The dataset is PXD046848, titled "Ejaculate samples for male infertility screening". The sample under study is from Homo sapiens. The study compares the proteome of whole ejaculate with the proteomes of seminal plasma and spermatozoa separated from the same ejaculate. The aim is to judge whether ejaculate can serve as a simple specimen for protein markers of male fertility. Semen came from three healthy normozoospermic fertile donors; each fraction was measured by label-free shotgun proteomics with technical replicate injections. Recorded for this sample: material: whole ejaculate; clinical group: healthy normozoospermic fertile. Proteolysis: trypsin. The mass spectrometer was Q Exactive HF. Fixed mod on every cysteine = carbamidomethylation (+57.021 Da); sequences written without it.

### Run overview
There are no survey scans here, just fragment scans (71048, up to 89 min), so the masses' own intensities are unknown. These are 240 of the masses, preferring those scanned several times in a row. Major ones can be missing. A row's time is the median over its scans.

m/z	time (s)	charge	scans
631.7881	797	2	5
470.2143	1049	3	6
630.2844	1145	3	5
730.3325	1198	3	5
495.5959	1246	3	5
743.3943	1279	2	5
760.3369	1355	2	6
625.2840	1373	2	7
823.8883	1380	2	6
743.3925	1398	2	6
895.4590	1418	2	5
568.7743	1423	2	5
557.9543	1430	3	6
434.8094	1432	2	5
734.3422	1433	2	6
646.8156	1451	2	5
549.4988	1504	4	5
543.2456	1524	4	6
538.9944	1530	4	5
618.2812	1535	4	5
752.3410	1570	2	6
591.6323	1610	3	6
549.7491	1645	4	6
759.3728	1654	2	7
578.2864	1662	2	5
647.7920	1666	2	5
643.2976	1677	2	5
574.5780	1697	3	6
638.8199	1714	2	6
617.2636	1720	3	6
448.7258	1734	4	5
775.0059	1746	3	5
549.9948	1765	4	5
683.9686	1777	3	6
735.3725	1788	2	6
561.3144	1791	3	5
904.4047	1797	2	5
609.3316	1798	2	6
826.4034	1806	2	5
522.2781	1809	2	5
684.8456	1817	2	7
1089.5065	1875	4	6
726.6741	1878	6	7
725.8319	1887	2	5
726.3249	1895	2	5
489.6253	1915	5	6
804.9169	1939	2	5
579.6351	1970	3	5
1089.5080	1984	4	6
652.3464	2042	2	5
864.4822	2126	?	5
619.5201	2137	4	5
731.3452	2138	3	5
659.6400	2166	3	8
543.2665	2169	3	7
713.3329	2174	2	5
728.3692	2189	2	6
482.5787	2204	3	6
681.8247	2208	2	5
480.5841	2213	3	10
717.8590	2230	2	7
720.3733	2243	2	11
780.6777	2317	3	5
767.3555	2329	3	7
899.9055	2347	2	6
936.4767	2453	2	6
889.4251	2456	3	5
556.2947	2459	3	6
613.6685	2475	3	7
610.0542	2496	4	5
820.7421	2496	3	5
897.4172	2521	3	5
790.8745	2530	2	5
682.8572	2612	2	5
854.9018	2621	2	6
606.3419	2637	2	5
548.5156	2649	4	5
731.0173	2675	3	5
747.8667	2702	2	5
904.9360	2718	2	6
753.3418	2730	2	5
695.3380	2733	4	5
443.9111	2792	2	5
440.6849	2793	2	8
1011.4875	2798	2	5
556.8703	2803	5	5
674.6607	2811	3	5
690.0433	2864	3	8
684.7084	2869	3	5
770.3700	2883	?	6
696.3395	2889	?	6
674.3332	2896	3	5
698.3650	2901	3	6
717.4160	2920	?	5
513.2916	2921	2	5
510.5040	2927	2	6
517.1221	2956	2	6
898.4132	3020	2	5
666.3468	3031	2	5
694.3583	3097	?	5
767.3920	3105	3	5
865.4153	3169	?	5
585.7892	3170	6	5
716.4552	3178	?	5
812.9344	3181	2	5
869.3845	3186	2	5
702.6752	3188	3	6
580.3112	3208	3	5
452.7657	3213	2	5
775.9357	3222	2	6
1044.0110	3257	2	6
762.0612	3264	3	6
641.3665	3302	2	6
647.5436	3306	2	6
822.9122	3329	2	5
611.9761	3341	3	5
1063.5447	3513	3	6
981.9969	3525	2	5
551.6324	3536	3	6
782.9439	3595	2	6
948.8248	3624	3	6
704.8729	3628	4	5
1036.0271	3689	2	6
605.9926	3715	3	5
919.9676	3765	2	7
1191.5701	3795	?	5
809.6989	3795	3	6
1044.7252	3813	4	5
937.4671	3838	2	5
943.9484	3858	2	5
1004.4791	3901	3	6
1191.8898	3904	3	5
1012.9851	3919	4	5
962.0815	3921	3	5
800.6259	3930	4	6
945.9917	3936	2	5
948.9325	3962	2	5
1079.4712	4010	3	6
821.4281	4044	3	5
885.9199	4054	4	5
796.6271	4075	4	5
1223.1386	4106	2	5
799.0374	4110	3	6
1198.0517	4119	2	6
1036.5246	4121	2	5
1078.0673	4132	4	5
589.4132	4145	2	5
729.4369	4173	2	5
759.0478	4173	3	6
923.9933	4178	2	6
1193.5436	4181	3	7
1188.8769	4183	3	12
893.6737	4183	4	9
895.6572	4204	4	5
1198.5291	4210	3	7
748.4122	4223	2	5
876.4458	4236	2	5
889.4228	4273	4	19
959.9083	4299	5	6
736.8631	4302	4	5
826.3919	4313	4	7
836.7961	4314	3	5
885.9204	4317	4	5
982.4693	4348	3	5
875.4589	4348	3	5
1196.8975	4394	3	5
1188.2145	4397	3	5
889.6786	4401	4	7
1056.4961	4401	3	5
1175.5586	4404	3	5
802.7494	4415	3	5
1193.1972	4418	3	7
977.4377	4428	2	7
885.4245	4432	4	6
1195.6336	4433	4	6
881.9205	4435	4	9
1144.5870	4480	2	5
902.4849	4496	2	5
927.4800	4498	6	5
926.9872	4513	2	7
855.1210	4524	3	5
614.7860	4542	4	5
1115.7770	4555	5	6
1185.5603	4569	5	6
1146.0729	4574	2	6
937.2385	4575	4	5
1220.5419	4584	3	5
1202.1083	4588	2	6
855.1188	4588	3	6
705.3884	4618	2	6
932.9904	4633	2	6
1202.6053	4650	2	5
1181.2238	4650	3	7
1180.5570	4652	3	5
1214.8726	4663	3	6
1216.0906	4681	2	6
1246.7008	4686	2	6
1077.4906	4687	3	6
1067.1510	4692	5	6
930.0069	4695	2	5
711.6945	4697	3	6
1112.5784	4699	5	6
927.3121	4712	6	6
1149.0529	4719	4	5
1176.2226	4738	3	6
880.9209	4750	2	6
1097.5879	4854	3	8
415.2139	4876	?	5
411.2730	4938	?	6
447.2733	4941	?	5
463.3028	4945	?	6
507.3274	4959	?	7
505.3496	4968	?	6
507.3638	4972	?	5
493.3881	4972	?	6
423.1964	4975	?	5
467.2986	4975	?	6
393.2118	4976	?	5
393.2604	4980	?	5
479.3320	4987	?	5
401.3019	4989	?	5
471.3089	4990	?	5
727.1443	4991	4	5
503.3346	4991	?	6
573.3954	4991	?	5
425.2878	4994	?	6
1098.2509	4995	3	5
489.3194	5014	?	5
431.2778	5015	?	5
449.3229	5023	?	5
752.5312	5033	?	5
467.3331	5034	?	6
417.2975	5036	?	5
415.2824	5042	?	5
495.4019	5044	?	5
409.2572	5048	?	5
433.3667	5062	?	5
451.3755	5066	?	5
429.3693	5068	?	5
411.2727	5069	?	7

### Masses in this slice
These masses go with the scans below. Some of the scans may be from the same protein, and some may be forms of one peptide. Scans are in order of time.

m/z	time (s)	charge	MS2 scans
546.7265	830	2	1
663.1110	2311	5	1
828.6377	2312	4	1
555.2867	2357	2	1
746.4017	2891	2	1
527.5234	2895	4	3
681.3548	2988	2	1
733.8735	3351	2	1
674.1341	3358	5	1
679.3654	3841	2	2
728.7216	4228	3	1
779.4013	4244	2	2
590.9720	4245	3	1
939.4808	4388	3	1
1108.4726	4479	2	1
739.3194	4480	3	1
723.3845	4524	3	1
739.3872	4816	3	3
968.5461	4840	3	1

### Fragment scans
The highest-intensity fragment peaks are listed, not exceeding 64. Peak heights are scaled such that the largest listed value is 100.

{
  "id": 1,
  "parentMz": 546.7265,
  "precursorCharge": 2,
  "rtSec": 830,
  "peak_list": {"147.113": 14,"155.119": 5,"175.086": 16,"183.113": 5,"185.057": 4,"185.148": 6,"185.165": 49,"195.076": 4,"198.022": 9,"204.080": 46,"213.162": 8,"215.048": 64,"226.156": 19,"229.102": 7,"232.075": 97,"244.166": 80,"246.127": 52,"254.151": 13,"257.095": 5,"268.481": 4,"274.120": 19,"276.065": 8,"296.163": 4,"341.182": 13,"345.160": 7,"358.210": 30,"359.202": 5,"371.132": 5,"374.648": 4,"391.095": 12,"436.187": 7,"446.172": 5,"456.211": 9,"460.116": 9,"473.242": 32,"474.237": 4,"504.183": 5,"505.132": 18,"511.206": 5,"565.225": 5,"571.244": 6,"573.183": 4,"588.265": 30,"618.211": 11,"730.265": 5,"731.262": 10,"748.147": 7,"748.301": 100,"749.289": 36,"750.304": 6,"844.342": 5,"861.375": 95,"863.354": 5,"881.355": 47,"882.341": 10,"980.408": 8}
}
Candidates:
  CAGPQDMEGK: 0.60
  something unlisted: 0.40
Source protein: Slit homolog 1 protein (SLIT1, O75093), if the peptide is right
Fragment ions:
147.113,y1
204.080,a2
232.075,b2
844.342,y8-NH3
861.375,y8

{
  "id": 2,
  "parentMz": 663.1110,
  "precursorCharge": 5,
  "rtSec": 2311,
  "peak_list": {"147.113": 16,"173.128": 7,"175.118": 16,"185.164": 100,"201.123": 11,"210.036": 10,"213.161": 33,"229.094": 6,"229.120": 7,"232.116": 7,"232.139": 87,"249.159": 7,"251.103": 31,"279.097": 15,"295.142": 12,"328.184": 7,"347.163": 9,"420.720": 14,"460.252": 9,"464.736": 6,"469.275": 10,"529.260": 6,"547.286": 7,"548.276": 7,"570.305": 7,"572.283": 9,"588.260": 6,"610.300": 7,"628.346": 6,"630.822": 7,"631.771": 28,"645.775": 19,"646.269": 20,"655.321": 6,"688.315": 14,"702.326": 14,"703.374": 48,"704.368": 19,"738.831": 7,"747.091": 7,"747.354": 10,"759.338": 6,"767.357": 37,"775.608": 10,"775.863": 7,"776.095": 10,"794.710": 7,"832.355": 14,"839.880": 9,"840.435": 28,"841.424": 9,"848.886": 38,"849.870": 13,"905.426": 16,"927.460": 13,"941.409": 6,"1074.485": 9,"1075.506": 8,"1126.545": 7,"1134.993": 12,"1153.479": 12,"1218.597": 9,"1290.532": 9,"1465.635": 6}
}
Candidates:
  VLDYDTSHIYTGHIYGEEGSFSHGSVIDGR: 0.99
Source protein: Disintegrin and metalloproteinase domain-containing protein 10 (ADAM10, O14672)
Fragment ions:
175.118,y1
185.164,a2
201.123,int. LD-CO
213.161,b2
229.120,int. LD
232.139,y2
251.103,int. DY-CO
279.097,int. DY
328.184,b3
347.163,y3
420.720,y8++
460.252,y4
529.260,y10-NH3++
572.283,y11-H2O++
588.260,b5-H2O
628.346,y6-H2O
702.326,y20+++
703.374,y7
738.831,y14++
767.357,y15++
839.880,y16-H2O++
840.435,y8
848.886,y16++
905.426,y17++
927.460,y9
1218.597,y12

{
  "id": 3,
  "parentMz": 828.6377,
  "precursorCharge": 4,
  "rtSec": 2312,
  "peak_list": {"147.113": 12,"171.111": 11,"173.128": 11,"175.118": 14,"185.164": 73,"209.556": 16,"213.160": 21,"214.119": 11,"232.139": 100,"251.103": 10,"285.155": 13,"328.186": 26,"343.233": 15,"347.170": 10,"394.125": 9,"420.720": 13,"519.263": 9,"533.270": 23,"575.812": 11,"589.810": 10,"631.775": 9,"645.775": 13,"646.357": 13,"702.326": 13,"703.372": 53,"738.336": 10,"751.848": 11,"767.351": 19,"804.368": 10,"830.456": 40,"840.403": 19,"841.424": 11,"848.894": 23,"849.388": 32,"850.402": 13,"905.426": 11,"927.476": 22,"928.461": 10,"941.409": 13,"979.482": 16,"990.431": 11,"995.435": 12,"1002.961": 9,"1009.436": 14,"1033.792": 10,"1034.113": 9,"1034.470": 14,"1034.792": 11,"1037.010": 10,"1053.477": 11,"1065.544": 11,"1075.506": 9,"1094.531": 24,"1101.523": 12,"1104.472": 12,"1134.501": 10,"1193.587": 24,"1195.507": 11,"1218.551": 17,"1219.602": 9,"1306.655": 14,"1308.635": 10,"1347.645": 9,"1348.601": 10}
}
The same neutral mass as scan 2, in a different charge state and at about the same time. Recurring here: scan 2's y3, y7, y8++, y9, y15++, y16++, y17++ and y20+++.
Candidates:
  VLDYDTSHIYTGHIYGEEGSFSHGSVIDGR: 0.99
Source protein: Disintegrin and metalloproteinase domain-containing protein 10 (ADAM10, O14672)
Fragment ions:
175.118,y1
185.164,a2
213.160,b2
232.139,y2
328.186,b3
347.170,y3
394.125,int. DYD
420.720,y8++
646.357,y6
702.326,y20+++
703.372,y7
751.848,b13++
767.351,y15++
848.894,y16++
849.388,y16++ isotope
905.426,y17++
927.476,y9
995.435,y27+++
1033.792,y28+++
1134.501,y21++
1308.635,b11
1347.645,y13

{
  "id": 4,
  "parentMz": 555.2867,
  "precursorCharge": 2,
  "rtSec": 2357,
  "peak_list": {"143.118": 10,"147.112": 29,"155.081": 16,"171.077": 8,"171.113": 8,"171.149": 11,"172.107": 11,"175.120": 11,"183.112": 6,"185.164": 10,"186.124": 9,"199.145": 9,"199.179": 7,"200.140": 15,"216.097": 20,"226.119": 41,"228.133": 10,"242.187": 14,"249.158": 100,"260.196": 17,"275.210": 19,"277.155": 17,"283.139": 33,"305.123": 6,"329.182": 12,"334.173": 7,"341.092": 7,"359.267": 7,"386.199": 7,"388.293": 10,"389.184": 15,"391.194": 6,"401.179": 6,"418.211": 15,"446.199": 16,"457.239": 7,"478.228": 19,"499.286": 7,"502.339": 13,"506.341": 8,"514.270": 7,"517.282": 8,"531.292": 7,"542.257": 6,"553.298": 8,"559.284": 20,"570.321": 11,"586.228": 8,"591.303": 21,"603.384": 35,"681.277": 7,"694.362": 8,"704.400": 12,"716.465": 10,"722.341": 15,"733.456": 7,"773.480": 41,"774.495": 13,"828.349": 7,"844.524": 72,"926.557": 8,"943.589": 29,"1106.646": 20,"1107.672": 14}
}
Candidates:
  ESCNLFVLK: 0.85
  something unlisted: 0.15
Source protein: 72 kDa type IV collagenase (MMP2, P08253)
Fragment ions:
147.112,y1
242.187,y2-H2O
260.196,y2
359.267,y3
506.341,y4
586.228,b5-H2O
733.456,y6
Further peaks fit a co-eluting peptide: YLGPQYVAGITNLKK/3 at m/z 555.65, with y2 275.210, b2 277.155, b3 334.173, y3 388.293, b5 559.284, y5 603.384, y6 716.465, y8 844.524, y9 943.589

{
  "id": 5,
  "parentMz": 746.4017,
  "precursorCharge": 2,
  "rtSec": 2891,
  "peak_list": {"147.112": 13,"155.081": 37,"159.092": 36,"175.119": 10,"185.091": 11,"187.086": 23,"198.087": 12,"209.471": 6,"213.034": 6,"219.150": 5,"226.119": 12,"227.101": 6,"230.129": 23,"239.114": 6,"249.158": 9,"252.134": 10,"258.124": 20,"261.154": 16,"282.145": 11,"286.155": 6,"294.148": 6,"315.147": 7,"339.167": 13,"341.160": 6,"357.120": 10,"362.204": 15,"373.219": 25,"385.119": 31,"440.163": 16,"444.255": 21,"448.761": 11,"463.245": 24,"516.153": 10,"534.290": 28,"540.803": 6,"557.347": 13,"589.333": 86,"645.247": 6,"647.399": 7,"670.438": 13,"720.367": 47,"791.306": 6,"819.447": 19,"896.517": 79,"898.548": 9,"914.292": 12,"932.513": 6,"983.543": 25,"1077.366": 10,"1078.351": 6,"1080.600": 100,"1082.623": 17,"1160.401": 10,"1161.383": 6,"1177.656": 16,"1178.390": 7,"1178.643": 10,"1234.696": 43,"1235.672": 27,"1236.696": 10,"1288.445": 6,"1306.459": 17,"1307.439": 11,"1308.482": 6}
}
Candidates:
  AWGPPSPELLAPTR: 0.99
Source protein: Cathepsin F (CTSF, Q9UBX1)
Fragment ions:
155.081,int. GP
159.092,immonium W
175.119,y1
185.091,int. PS
227.101,int. PE
230.129,a2
252.134,int. GPP
258.124,b2
282.145,int. PPS
315.147,b3
339.167,int. GPPS
341.160,int. WGP
373.219,y3
444.255,y4
448.761,y8++
540.803,y10++
557.347,y5
589.333,y11++
896.517,y8
983.543,y9
1080.600,y10
1177.656,y11
1234.696,y12

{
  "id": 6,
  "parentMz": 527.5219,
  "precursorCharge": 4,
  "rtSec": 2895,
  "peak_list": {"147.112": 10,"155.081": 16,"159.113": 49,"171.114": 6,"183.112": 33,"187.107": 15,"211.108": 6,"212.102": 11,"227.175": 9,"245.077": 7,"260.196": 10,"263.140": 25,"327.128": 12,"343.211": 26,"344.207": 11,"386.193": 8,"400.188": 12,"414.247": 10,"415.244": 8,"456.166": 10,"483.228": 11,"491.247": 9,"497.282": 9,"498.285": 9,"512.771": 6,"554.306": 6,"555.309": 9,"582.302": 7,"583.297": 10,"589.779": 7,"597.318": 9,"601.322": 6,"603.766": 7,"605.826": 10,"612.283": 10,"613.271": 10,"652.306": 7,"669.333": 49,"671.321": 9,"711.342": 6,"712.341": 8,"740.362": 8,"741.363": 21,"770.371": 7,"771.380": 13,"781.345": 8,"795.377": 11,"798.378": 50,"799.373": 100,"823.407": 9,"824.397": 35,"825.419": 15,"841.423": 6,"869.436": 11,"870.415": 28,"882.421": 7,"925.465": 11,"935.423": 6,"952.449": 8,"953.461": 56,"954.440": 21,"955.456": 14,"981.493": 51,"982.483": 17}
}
Candidates:
  SEPLDAVLIEDELEELHR: 0.90
Source protein: Nesprin-2 (SYNE2, Q8WXH0)
Fragment ions:
554.306,y4
613.271,b6
712.341,b7
825.419,b8
925.465,y7

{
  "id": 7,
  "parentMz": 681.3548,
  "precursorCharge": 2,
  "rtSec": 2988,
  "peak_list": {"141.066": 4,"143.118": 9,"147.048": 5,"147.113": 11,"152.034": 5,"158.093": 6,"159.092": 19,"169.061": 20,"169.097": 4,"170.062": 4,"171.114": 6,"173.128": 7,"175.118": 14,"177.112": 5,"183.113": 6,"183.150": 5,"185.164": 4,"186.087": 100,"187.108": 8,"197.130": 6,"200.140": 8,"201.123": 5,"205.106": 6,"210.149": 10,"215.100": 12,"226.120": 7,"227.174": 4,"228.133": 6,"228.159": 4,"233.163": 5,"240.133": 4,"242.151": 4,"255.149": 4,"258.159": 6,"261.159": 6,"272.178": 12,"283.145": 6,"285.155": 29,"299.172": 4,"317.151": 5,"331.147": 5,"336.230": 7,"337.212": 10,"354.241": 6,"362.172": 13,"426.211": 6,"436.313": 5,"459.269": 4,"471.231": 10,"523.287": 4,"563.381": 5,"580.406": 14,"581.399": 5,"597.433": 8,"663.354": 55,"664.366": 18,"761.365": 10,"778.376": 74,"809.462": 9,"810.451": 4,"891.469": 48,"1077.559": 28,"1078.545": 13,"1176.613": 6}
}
Candidates:
  GQVWIN[Deamidated]GFNLGR: 0.99
Source protein: Beta-galactosidase (GLB1, P16278) (or a close relative)
Fragment ions:
143.118,int. LG-CO
158.093,a2
159.092,immonium W
169.061,b2-NH3
171.114,int. LG
175.118,y1
186.087,b2
200.140,int. QV-CO
228.133,int. QV
285.155,b3
459.269,y4
471.231,b4
663.354,y6
761.365,y7-NH3
778.376,y7
891.469,y8
1077.559,y9
1176.613,y10

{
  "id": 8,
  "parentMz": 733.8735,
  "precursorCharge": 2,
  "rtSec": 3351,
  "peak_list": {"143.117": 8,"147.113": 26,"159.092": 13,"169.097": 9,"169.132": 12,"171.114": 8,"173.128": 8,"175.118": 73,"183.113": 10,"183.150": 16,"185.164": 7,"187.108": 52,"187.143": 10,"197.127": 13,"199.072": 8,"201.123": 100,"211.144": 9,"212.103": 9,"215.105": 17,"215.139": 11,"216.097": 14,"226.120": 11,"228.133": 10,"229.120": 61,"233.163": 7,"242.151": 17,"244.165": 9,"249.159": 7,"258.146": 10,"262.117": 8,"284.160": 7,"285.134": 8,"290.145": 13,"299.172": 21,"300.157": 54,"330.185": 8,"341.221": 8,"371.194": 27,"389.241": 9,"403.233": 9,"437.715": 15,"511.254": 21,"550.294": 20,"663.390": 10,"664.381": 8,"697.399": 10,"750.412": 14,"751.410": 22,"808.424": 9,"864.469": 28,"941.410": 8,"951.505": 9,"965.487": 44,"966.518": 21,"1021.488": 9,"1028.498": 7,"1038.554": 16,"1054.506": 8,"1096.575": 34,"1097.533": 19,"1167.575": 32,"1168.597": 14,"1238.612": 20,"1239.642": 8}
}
Candidates:
  DIAAMTNSLFIDR: 0.99
Source protein: Tektin-4 (TEKT4, Q8WW24)
Fragment ions:
175.118,y1
201.123,a2
216.097,int. TN
229.120,b2
290.145,y2
300.157,b3
371.194,b4
403.233,y3
550.294,y4
663.390,y5
750.412,y6
864.469,y7
965.487,y8
1167.575,y10
1238.612,y11

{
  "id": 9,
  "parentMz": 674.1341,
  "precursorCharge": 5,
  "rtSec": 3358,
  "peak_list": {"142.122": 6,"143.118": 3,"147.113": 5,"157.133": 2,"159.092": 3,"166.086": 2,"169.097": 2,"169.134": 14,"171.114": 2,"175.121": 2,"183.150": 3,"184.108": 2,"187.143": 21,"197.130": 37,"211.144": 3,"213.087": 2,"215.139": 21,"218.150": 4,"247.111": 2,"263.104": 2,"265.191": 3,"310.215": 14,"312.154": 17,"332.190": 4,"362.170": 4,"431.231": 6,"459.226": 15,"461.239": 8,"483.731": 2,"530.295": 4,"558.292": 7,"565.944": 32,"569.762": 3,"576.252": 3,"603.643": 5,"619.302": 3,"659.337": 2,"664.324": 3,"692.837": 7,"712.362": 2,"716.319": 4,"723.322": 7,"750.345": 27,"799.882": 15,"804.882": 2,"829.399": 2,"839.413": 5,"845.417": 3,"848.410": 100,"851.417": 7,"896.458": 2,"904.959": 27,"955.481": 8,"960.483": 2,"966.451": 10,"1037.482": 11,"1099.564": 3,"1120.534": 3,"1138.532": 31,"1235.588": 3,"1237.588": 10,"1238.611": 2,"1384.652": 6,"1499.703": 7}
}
Candidates:
  NPPPAIGQFWHVTDLHLDPTYHITDDHTK as its M+1 isotope: 0.45
  N[Deamidated]PPPAIGQFWHVTDLHLDPTYHITDDHTK: 0.10
  something unlisted: 0.45
Either deamidation, or the instrument picked a heavier isotope.
Source protein: Cyclic GMP-AMP phosphodiesterase SMPDL3A (SMPDL3A, Q92484), if the peptide is right
Fragment ions for the leading candidate:
147.113,y1
159.092,immonium W
184.108,a2
459.226,b5-H2O
483.731,y8++
664.324,y11++
716.319,y6
829.399,y7
966.451,y8
1120.534,y19-H2O++

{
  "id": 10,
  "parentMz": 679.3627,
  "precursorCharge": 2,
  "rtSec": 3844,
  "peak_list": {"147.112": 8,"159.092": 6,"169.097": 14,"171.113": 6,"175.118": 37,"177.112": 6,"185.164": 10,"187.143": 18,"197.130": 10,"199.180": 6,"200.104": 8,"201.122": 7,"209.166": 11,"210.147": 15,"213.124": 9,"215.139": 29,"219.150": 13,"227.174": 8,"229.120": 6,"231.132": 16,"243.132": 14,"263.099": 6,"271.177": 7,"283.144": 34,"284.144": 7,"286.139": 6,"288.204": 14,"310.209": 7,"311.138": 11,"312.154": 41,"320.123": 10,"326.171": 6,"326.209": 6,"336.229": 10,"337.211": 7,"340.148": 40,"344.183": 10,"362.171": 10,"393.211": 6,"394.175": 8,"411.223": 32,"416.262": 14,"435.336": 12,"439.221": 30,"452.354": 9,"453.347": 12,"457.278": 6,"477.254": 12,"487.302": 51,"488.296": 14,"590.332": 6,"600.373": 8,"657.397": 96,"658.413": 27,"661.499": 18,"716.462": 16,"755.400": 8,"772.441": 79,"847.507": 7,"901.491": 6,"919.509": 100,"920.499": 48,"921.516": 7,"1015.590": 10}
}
Candidates:
  [Gln->pyro-Glu]-QDIVFDGIAQIR: 0.99
Source protein: 72 kDa type IV collagenase (MMP2, P08253)
Fragment ions:
171.113,int. GI
175.118,y1
200.104,int. AQ
201.122,int. DI-CO
229.120,int. DI
271.177,y2-NH3
286.139,int. DGI
288.204,y2
312.154,a3
320.123,int. FDG
340.148,b3
362.171,int. VFD
411.223,a4
416.262,y3
439.221,b4
487.302,y4
600.373,y5
657.397,y6
755.400,y7-NH3
772.441,y7
901.491,y8-H2O
919.509,y8

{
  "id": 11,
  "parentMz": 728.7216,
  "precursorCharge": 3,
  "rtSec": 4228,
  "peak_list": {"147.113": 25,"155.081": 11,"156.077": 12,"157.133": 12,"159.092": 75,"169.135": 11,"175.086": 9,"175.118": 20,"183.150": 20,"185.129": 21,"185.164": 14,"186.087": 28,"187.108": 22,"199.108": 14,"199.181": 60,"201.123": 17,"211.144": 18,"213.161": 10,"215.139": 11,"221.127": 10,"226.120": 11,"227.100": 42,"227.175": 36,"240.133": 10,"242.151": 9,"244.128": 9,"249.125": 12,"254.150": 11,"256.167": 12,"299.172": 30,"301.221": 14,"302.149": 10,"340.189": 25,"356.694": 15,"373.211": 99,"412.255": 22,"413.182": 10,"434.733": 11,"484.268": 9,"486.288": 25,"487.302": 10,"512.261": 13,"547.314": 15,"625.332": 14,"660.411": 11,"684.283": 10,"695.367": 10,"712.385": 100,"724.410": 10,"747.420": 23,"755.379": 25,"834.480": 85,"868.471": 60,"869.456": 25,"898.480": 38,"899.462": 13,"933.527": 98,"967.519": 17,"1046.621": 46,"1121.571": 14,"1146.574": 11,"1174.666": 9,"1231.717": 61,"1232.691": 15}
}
Candidates:
  DKPM[Oxidation]GPLLVATFWPELPEK: 0.99
Source protein: 72 kDa type IV collagenase (MMP2, P08253)
Fragment ions:
147.113,y1
159.092,immonium W
187.108,y3++
226.120,b2-H2O
227.100,b2-NH3
244.128,b2
340.189,int. PEL
356.694,y6++
373.211,y3
413.182,int. WPE
434.733,b8++
484.268,b9++
486.288,y4
695.367,y6-NH3
712.385,y6
755.379,b7
868.471,b8
898.480,y7
967.519,b9
1146.574,y9

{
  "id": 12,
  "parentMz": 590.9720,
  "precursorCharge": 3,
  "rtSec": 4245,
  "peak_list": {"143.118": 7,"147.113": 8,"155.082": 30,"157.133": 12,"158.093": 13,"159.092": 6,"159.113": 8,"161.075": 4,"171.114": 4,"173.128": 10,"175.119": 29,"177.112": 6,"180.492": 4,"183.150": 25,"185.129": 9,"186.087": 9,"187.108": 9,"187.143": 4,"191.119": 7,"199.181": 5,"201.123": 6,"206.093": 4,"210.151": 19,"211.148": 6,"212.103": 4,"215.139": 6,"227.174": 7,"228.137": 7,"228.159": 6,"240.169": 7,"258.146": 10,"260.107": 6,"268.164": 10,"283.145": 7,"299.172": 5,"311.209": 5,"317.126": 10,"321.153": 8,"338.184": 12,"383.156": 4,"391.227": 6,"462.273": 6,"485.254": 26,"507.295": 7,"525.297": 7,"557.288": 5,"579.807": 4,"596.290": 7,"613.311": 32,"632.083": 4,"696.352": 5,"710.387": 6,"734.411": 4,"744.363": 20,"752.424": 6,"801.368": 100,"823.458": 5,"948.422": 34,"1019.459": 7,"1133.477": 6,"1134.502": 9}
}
Candidates:
  GPISVAINAFGMQFYR: 0.99
Source protein: Cathepsin F (CTSF, Q9UBX1)
Fragment ions:
143.118,int. VA-CO
155.082,b2
157.133,int. AI-CO
158.093,y1-NH3
159.113,int. SV-CO
171.114,int. VA
173.128,int. IS-CO
175.119,y1
185.129,int. AI
186.087,int. NA
187.108,int. SV
201.123,int. IS
240.169,a3
258.146,int. SVA
260.107,int. MQ
268.164,b3
299.172,int. AIN
317.126,int. GMQ
321.153,y2-NH3
338.184,y2
485.254,y3
507.295,b6-H2O
525.297,b6
596.290,y4-NH3
613.311,y4
734.411,b8-H2O
744.363,y5
752.424,b8
801.368,y6
823.458,b9
948.422,y7
1019.459,y8

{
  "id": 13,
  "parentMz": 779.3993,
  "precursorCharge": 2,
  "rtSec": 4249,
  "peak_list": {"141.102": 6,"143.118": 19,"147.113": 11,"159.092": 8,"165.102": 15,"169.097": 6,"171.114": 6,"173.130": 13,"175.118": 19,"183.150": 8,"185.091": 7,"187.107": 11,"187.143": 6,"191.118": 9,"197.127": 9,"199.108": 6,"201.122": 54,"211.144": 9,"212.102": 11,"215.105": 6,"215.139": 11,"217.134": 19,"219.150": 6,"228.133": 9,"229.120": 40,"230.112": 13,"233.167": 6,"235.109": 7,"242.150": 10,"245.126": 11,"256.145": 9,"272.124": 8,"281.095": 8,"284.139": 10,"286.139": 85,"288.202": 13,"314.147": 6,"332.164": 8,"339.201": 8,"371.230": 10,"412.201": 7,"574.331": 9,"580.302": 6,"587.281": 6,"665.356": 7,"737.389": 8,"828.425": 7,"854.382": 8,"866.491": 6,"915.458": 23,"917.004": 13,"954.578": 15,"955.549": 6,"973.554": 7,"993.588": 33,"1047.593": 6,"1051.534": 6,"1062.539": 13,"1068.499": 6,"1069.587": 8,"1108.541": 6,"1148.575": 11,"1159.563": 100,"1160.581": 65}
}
Candidates:
  DIGIPFSYTFELR: 0.99
Source protein: Carboxypeptidase O (CPO, Q8IVL8)
Fragment ions:
143.118,int. IG-CO
171.114,int. IG
175.118,y1
183.150,int. IP-CO
201.122,a2
211.144,int. IP
217.134,int. PF-CO
229.120,b2
235.109,int. FS
245.126,int. PF
286.139,b3
288.202,y2
580.302,y9++
665.356,y5
828.425,y6
915.458,y7
1062.539,y8
1159.563,y9

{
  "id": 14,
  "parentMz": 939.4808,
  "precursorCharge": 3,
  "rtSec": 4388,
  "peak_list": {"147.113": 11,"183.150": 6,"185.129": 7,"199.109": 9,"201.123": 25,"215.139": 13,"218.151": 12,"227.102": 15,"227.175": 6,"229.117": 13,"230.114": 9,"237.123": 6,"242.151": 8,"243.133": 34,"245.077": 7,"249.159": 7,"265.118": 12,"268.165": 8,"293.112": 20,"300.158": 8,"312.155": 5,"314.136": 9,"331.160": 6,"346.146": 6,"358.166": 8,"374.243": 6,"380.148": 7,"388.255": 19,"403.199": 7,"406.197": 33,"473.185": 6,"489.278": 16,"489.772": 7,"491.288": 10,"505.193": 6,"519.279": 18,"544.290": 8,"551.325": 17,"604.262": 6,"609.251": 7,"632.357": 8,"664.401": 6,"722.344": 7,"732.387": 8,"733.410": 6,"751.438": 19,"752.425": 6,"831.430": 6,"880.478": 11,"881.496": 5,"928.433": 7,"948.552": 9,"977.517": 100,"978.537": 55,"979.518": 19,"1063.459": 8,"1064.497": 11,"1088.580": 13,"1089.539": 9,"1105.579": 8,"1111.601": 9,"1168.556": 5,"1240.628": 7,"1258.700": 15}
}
Candidates:
  LEYILTQTYDIEDLQPESLYGLAK as its M+1 isotope: 0.98
Source protein: Cyclic GMP-AMP phosphodiesterase SMPDL3A (SMPDL3A, Q92484)
Fragment ions:
147.113,y1
185.129,int. LA
199.109,int. PE-CO
201.123,y2-NH3
215.139,a2
218.151,y2
227.102,int. PE
227.175,int. IL
229.117,int. DI
230.114,int. TQ
237.123,int. TY-CO
242.151,int. LQ
243.133,b2
245.077,int. ED
265.118,int. TY
293.112,int. EY
314.136,int. PES
331.160,int. TQT
388.255,y4
406.197,b3
473.185,int. DIED
489.278,y9++
491.288,a4
519.279,b4
544.290,y10-H2O++
551.325,y5
632.357,b5
664.401,y6
733.410,b6
751.438,y7
880.478,y8
977.517,y9
1088.580,y10-NH3
1105.579,y10
1240.628,b10

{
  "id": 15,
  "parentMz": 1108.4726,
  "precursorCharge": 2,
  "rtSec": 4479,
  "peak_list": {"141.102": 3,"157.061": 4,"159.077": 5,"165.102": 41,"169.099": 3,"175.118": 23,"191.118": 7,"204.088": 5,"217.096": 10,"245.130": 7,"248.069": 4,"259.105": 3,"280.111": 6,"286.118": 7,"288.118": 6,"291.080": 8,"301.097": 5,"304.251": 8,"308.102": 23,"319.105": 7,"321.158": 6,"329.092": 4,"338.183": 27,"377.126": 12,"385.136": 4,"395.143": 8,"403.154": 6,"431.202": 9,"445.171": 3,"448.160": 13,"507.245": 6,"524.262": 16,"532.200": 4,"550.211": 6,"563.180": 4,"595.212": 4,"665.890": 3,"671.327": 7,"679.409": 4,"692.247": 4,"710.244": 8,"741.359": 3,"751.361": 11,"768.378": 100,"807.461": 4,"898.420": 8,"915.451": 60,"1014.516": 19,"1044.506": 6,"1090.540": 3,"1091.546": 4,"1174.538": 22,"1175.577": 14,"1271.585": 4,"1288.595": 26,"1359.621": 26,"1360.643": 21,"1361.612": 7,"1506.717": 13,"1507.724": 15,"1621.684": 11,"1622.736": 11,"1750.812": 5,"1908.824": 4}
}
Candidates:
  FCSAEDFANCVFPFWYR: 0.99
Source protein: Binder of sperm protein homolog 1 (BSPH1, Q075Z2)
Fragment ions:
159.077,int. SA
175.118,y1
248.069,int. CS
280.111,a2
288.118,int. SAE
301.097,int. CSA-H2O
308.102,b2
319.105,int. CSA
321.158,y2-NH3
338.183,y2
377.126,b3-H2O
395.143,b3
448.160,b4-H2O
507.245,y3-NH3
524.262,y3
595.212,b5
671.327,y4
692.247,b6-H2O
710.244,b6
751.361,y5-NH3
768.378,y5
898.420,y6-NH3
915.451,y6
1014.516,y7
1174.538,y8
1271.585,y9-NH3
1288.595,y9
1359.621,y10
1506.717,y11
1507.724,y11 isotope
1908.824,y15

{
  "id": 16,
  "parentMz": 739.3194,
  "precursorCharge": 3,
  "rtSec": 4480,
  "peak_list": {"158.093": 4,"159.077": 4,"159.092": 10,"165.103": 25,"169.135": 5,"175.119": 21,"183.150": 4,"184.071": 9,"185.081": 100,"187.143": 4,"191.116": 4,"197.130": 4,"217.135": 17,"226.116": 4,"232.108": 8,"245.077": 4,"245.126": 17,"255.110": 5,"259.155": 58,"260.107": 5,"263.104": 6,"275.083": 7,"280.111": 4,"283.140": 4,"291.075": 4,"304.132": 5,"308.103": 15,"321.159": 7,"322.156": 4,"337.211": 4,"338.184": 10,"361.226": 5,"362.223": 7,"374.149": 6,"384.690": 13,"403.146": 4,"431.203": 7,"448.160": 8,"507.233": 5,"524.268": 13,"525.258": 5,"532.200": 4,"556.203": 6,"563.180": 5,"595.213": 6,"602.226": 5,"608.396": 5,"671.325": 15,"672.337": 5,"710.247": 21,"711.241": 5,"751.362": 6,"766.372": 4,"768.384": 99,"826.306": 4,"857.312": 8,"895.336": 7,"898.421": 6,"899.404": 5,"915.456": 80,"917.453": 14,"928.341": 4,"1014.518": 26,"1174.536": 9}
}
The same neutral mass as scan 15, at another charge and at about the same time. Recurring here: scan 15's y1, y2, y3, y4, y5, y6, y7 and y8.
Candidates:
  FCSAEDFANCVFPFWYR: 0.99
Source protein: Binder of sperm protein homolog 1 (BSPH1, Q075Z2)
Fragment ions:
158.093,y1-NH3
159.077,int. SA
159.092,immonium W
175.119,y1
217.135,int. FP-CO
245.077,int. ED
245.126,int. FP
260.107,int. CV
263.104,int. DF
275.083,int. NC
280.111,a2
308.103,b2
321.159,y2-NH3
338.184,y2
374.149,int. NCV
384.690,y5++
403.146,int. SAED
448.160,b4-H2O
507.233,y3-NH3
524.268,y3
595.213,b5
671.325,y4
710.247,b6
751.362,y5-NH3
768.384,y5
857.312,b7
898.421,y6-NH3
915.456,y6
928.341,b8
1014.518,y7
1174.536,y8

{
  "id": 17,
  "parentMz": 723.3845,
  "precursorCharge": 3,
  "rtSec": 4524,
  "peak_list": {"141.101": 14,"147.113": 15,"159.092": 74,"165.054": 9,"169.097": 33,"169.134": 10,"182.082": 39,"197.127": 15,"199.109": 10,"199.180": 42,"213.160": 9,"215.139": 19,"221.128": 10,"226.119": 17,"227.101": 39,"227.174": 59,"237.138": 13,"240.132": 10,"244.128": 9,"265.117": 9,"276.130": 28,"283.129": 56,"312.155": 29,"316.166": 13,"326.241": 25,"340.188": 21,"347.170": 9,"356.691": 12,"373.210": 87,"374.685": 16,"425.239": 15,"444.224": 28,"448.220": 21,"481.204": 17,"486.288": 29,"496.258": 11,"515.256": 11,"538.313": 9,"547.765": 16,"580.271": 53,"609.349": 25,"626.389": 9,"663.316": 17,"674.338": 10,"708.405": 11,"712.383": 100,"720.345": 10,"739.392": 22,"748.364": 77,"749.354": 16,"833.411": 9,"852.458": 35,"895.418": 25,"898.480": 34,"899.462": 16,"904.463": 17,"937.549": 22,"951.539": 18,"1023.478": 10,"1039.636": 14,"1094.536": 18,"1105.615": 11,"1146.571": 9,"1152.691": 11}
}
Against scan 11, the neutral mass is about 16.01 Da lighter. The peaks in common include that scan's b2, y1, y3, y4, y6, y6++, y7 and y9. Shifted by that mass: that scan's b8 to 852.458.
Candidates:
  DKPMGPLLVATFWPELPEK: 0.99
Source protein: 72 kDa type IV collagenase (MMP2, P08253)
Fragment ions:
147.113,y1
159.092,immonium W
226.119,b2-H2O
227.101,b2-NH3
244.128,b2
326.241,int. LLV
356.691,y6++
373.210,y3
486.288,y4
496.258,int. PMGPL
712.383,y6
739.392,b7
833.411,b15-NH3++
852.458,b8
898.480,y7
951.539,b9
1105.615,b11-H2O
1146.571,y9

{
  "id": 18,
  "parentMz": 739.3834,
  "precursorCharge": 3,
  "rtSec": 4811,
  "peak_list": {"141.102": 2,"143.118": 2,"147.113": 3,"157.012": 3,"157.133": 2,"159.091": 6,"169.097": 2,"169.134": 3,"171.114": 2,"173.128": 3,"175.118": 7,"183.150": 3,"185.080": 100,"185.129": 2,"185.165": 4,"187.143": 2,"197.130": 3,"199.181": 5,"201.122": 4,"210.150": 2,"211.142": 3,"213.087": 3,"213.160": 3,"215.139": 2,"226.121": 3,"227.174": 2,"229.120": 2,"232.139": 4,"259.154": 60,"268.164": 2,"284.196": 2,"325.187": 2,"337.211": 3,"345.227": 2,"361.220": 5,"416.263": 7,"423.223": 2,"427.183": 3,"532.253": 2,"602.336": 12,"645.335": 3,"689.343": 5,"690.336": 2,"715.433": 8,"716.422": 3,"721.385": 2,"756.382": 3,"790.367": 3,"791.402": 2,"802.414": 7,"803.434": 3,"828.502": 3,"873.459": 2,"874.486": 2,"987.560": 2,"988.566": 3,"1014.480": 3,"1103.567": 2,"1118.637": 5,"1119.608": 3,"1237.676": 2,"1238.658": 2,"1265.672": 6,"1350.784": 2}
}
Candidates:
  LPVMTM[Oxidation]IPDVDCLLWAIGR: 0.70
  LPVM[Oxidation]TMIPDVDCLLWAIGR: 0.30
The site of the modification is ambiguous.
Source protein: Glutathione reductase, mitochondrial (GSR, P00390)
Fragment ions for the leading candidate:
159.091,immonium W
175.118,y1
183.150,a2
211.142,b2
232.139,y2
345.227,y3
416.263,y4
602.336,y5
689.343,b6
715.433,y6
802.414,b7
828.502,y7
1014.480,b9
1103.567,y9

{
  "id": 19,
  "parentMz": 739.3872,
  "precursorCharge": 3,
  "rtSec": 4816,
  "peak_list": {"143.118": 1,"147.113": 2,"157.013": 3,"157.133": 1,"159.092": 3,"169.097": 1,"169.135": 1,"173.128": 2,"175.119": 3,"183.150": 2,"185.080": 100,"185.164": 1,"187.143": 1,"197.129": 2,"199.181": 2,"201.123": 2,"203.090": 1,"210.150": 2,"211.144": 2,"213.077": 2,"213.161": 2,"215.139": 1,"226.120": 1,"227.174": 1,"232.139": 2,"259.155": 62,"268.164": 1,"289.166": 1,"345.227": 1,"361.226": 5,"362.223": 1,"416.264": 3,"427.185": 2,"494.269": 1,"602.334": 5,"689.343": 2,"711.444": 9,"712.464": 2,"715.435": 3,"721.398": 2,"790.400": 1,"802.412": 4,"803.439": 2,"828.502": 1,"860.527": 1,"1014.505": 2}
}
Candidates:
  LPVMTM[Oxidation]IPDVDCLLWAIGR: 0.60
  LPVM[Oxidation]TMIPDVDCLLWAIGR: 0.30
The site of the modification is ambiguous.
Source protein: Glutathione reductase, mitochondrial (GSR, P00390)
Fragment ions for the leading candidate:
159.092,immonium W
175.119,y1
183.150,a2
211.144,b2
232.139,y2
345.227,y3
416.264,y4
602.334,y5
689.343,b6
715.435,y6
802.412,b7
828.502,y7
1014.505,b9

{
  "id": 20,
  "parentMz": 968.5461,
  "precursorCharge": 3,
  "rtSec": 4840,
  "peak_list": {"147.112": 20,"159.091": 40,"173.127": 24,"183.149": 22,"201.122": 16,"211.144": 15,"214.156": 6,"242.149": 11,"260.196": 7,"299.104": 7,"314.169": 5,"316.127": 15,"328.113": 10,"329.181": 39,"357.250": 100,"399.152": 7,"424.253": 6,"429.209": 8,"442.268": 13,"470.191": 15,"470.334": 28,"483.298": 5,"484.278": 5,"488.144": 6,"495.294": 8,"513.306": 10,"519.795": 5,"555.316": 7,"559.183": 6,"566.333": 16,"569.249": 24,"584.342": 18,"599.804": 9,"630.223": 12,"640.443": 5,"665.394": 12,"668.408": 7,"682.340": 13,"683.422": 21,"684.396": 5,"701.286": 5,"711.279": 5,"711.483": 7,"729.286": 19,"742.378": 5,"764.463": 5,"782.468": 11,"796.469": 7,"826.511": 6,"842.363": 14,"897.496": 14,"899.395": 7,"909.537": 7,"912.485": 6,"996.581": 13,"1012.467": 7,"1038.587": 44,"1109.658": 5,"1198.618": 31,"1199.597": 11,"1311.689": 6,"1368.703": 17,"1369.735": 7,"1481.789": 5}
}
Candidates:
  TVGAALDILCPSGPIKSLYPLTFIQVK as its M+2 isotope: 0.30
  something unlisted: 0.70
Source protein: Beta-galactosidase (GLB1, P16278), if the peptide is right
Fragment ions:
147.112,y1
173.127,a2
201.122,b2
329.181,b4
495.294,b6-H2O
513.306,b6
897.496,b18++
1198.618,b12
1369.735,b26-NH3++

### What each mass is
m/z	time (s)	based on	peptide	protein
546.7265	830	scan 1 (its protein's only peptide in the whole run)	CAGPQDMEGK (uncertain)	SLIT1, if the peptide is right (rests on one peptide)
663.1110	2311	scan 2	VLDYDTSHIYTGHIYGEEGSFSHGSVIDGR	ADAM10
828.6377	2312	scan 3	VLDYDTSHIYTGHIYGEEGSFSHGSVIDGR	ADAM10
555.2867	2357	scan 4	ESCNLFVLK	MMP2
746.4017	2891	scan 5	AWGPPSPELLAPTR	CTSF
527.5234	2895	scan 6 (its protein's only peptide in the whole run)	SEPLDAVLIEDELEELHR	SYNE2 (rests on one peptide)
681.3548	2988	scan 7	GQVWIN[Deamidated]GFNLGR	GLB1 (or a close relative)
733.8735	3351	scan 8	DIAAMTNSLFIDR	TEKT4
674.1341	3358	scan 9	NPPPAIGQFWHVTDLHLDPTYHITDDHTK as its M+1 isotope (only a guess)	SMPDL3A, if the peptide is right
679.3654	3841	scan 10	[Gln->pyro-Glu]-QDIVFDGIAQIR	MMP2
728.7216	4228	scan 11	DKPM[Oxidation]GPLLVATFWPELPEK	MMP2
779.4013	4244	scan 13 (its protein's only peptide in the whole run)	DIGIPFSYTFELR	CPO (rests on one peptide)
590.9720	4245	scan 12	GPISVAINAFGMQFYR	CTSF
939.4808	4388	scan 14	LEYILTQTYDIEDLQPESLYGLAK as its M+1 isotope	SMPDL3A
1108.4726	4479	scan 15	FCSAEDFANCVFPFWYR	BSPH1
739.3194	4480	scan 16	FCSAEDFANCVFPFWYR	BSPH1
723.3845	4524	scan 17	DKPMGPLLVATFWPELPEK	MMP2
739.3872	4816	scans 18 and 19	LPVMTM[Oxidation]IPDVDCLLWAIGR (site uncertain)	GSR
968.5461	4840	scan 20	TVGAALDILCPSGPIKSLYPLTFIQVK as its M+2 isotope (only a guess)	GLB1, if the peptide is right

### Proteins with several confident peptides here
- Scans 4, 10, 11 and 17: 3 peptides of 72 kDa type IV collagenase (MMP2, P08253). These scans cover residues 63-71, 471-482 and 501-519 of its 660 residues.
- Scans 5 and 12: 2 peptides of Cathepsin F (CTSF, Q9UBX1). These scans cover residues 31-44 and 398-413 of its 484 residues.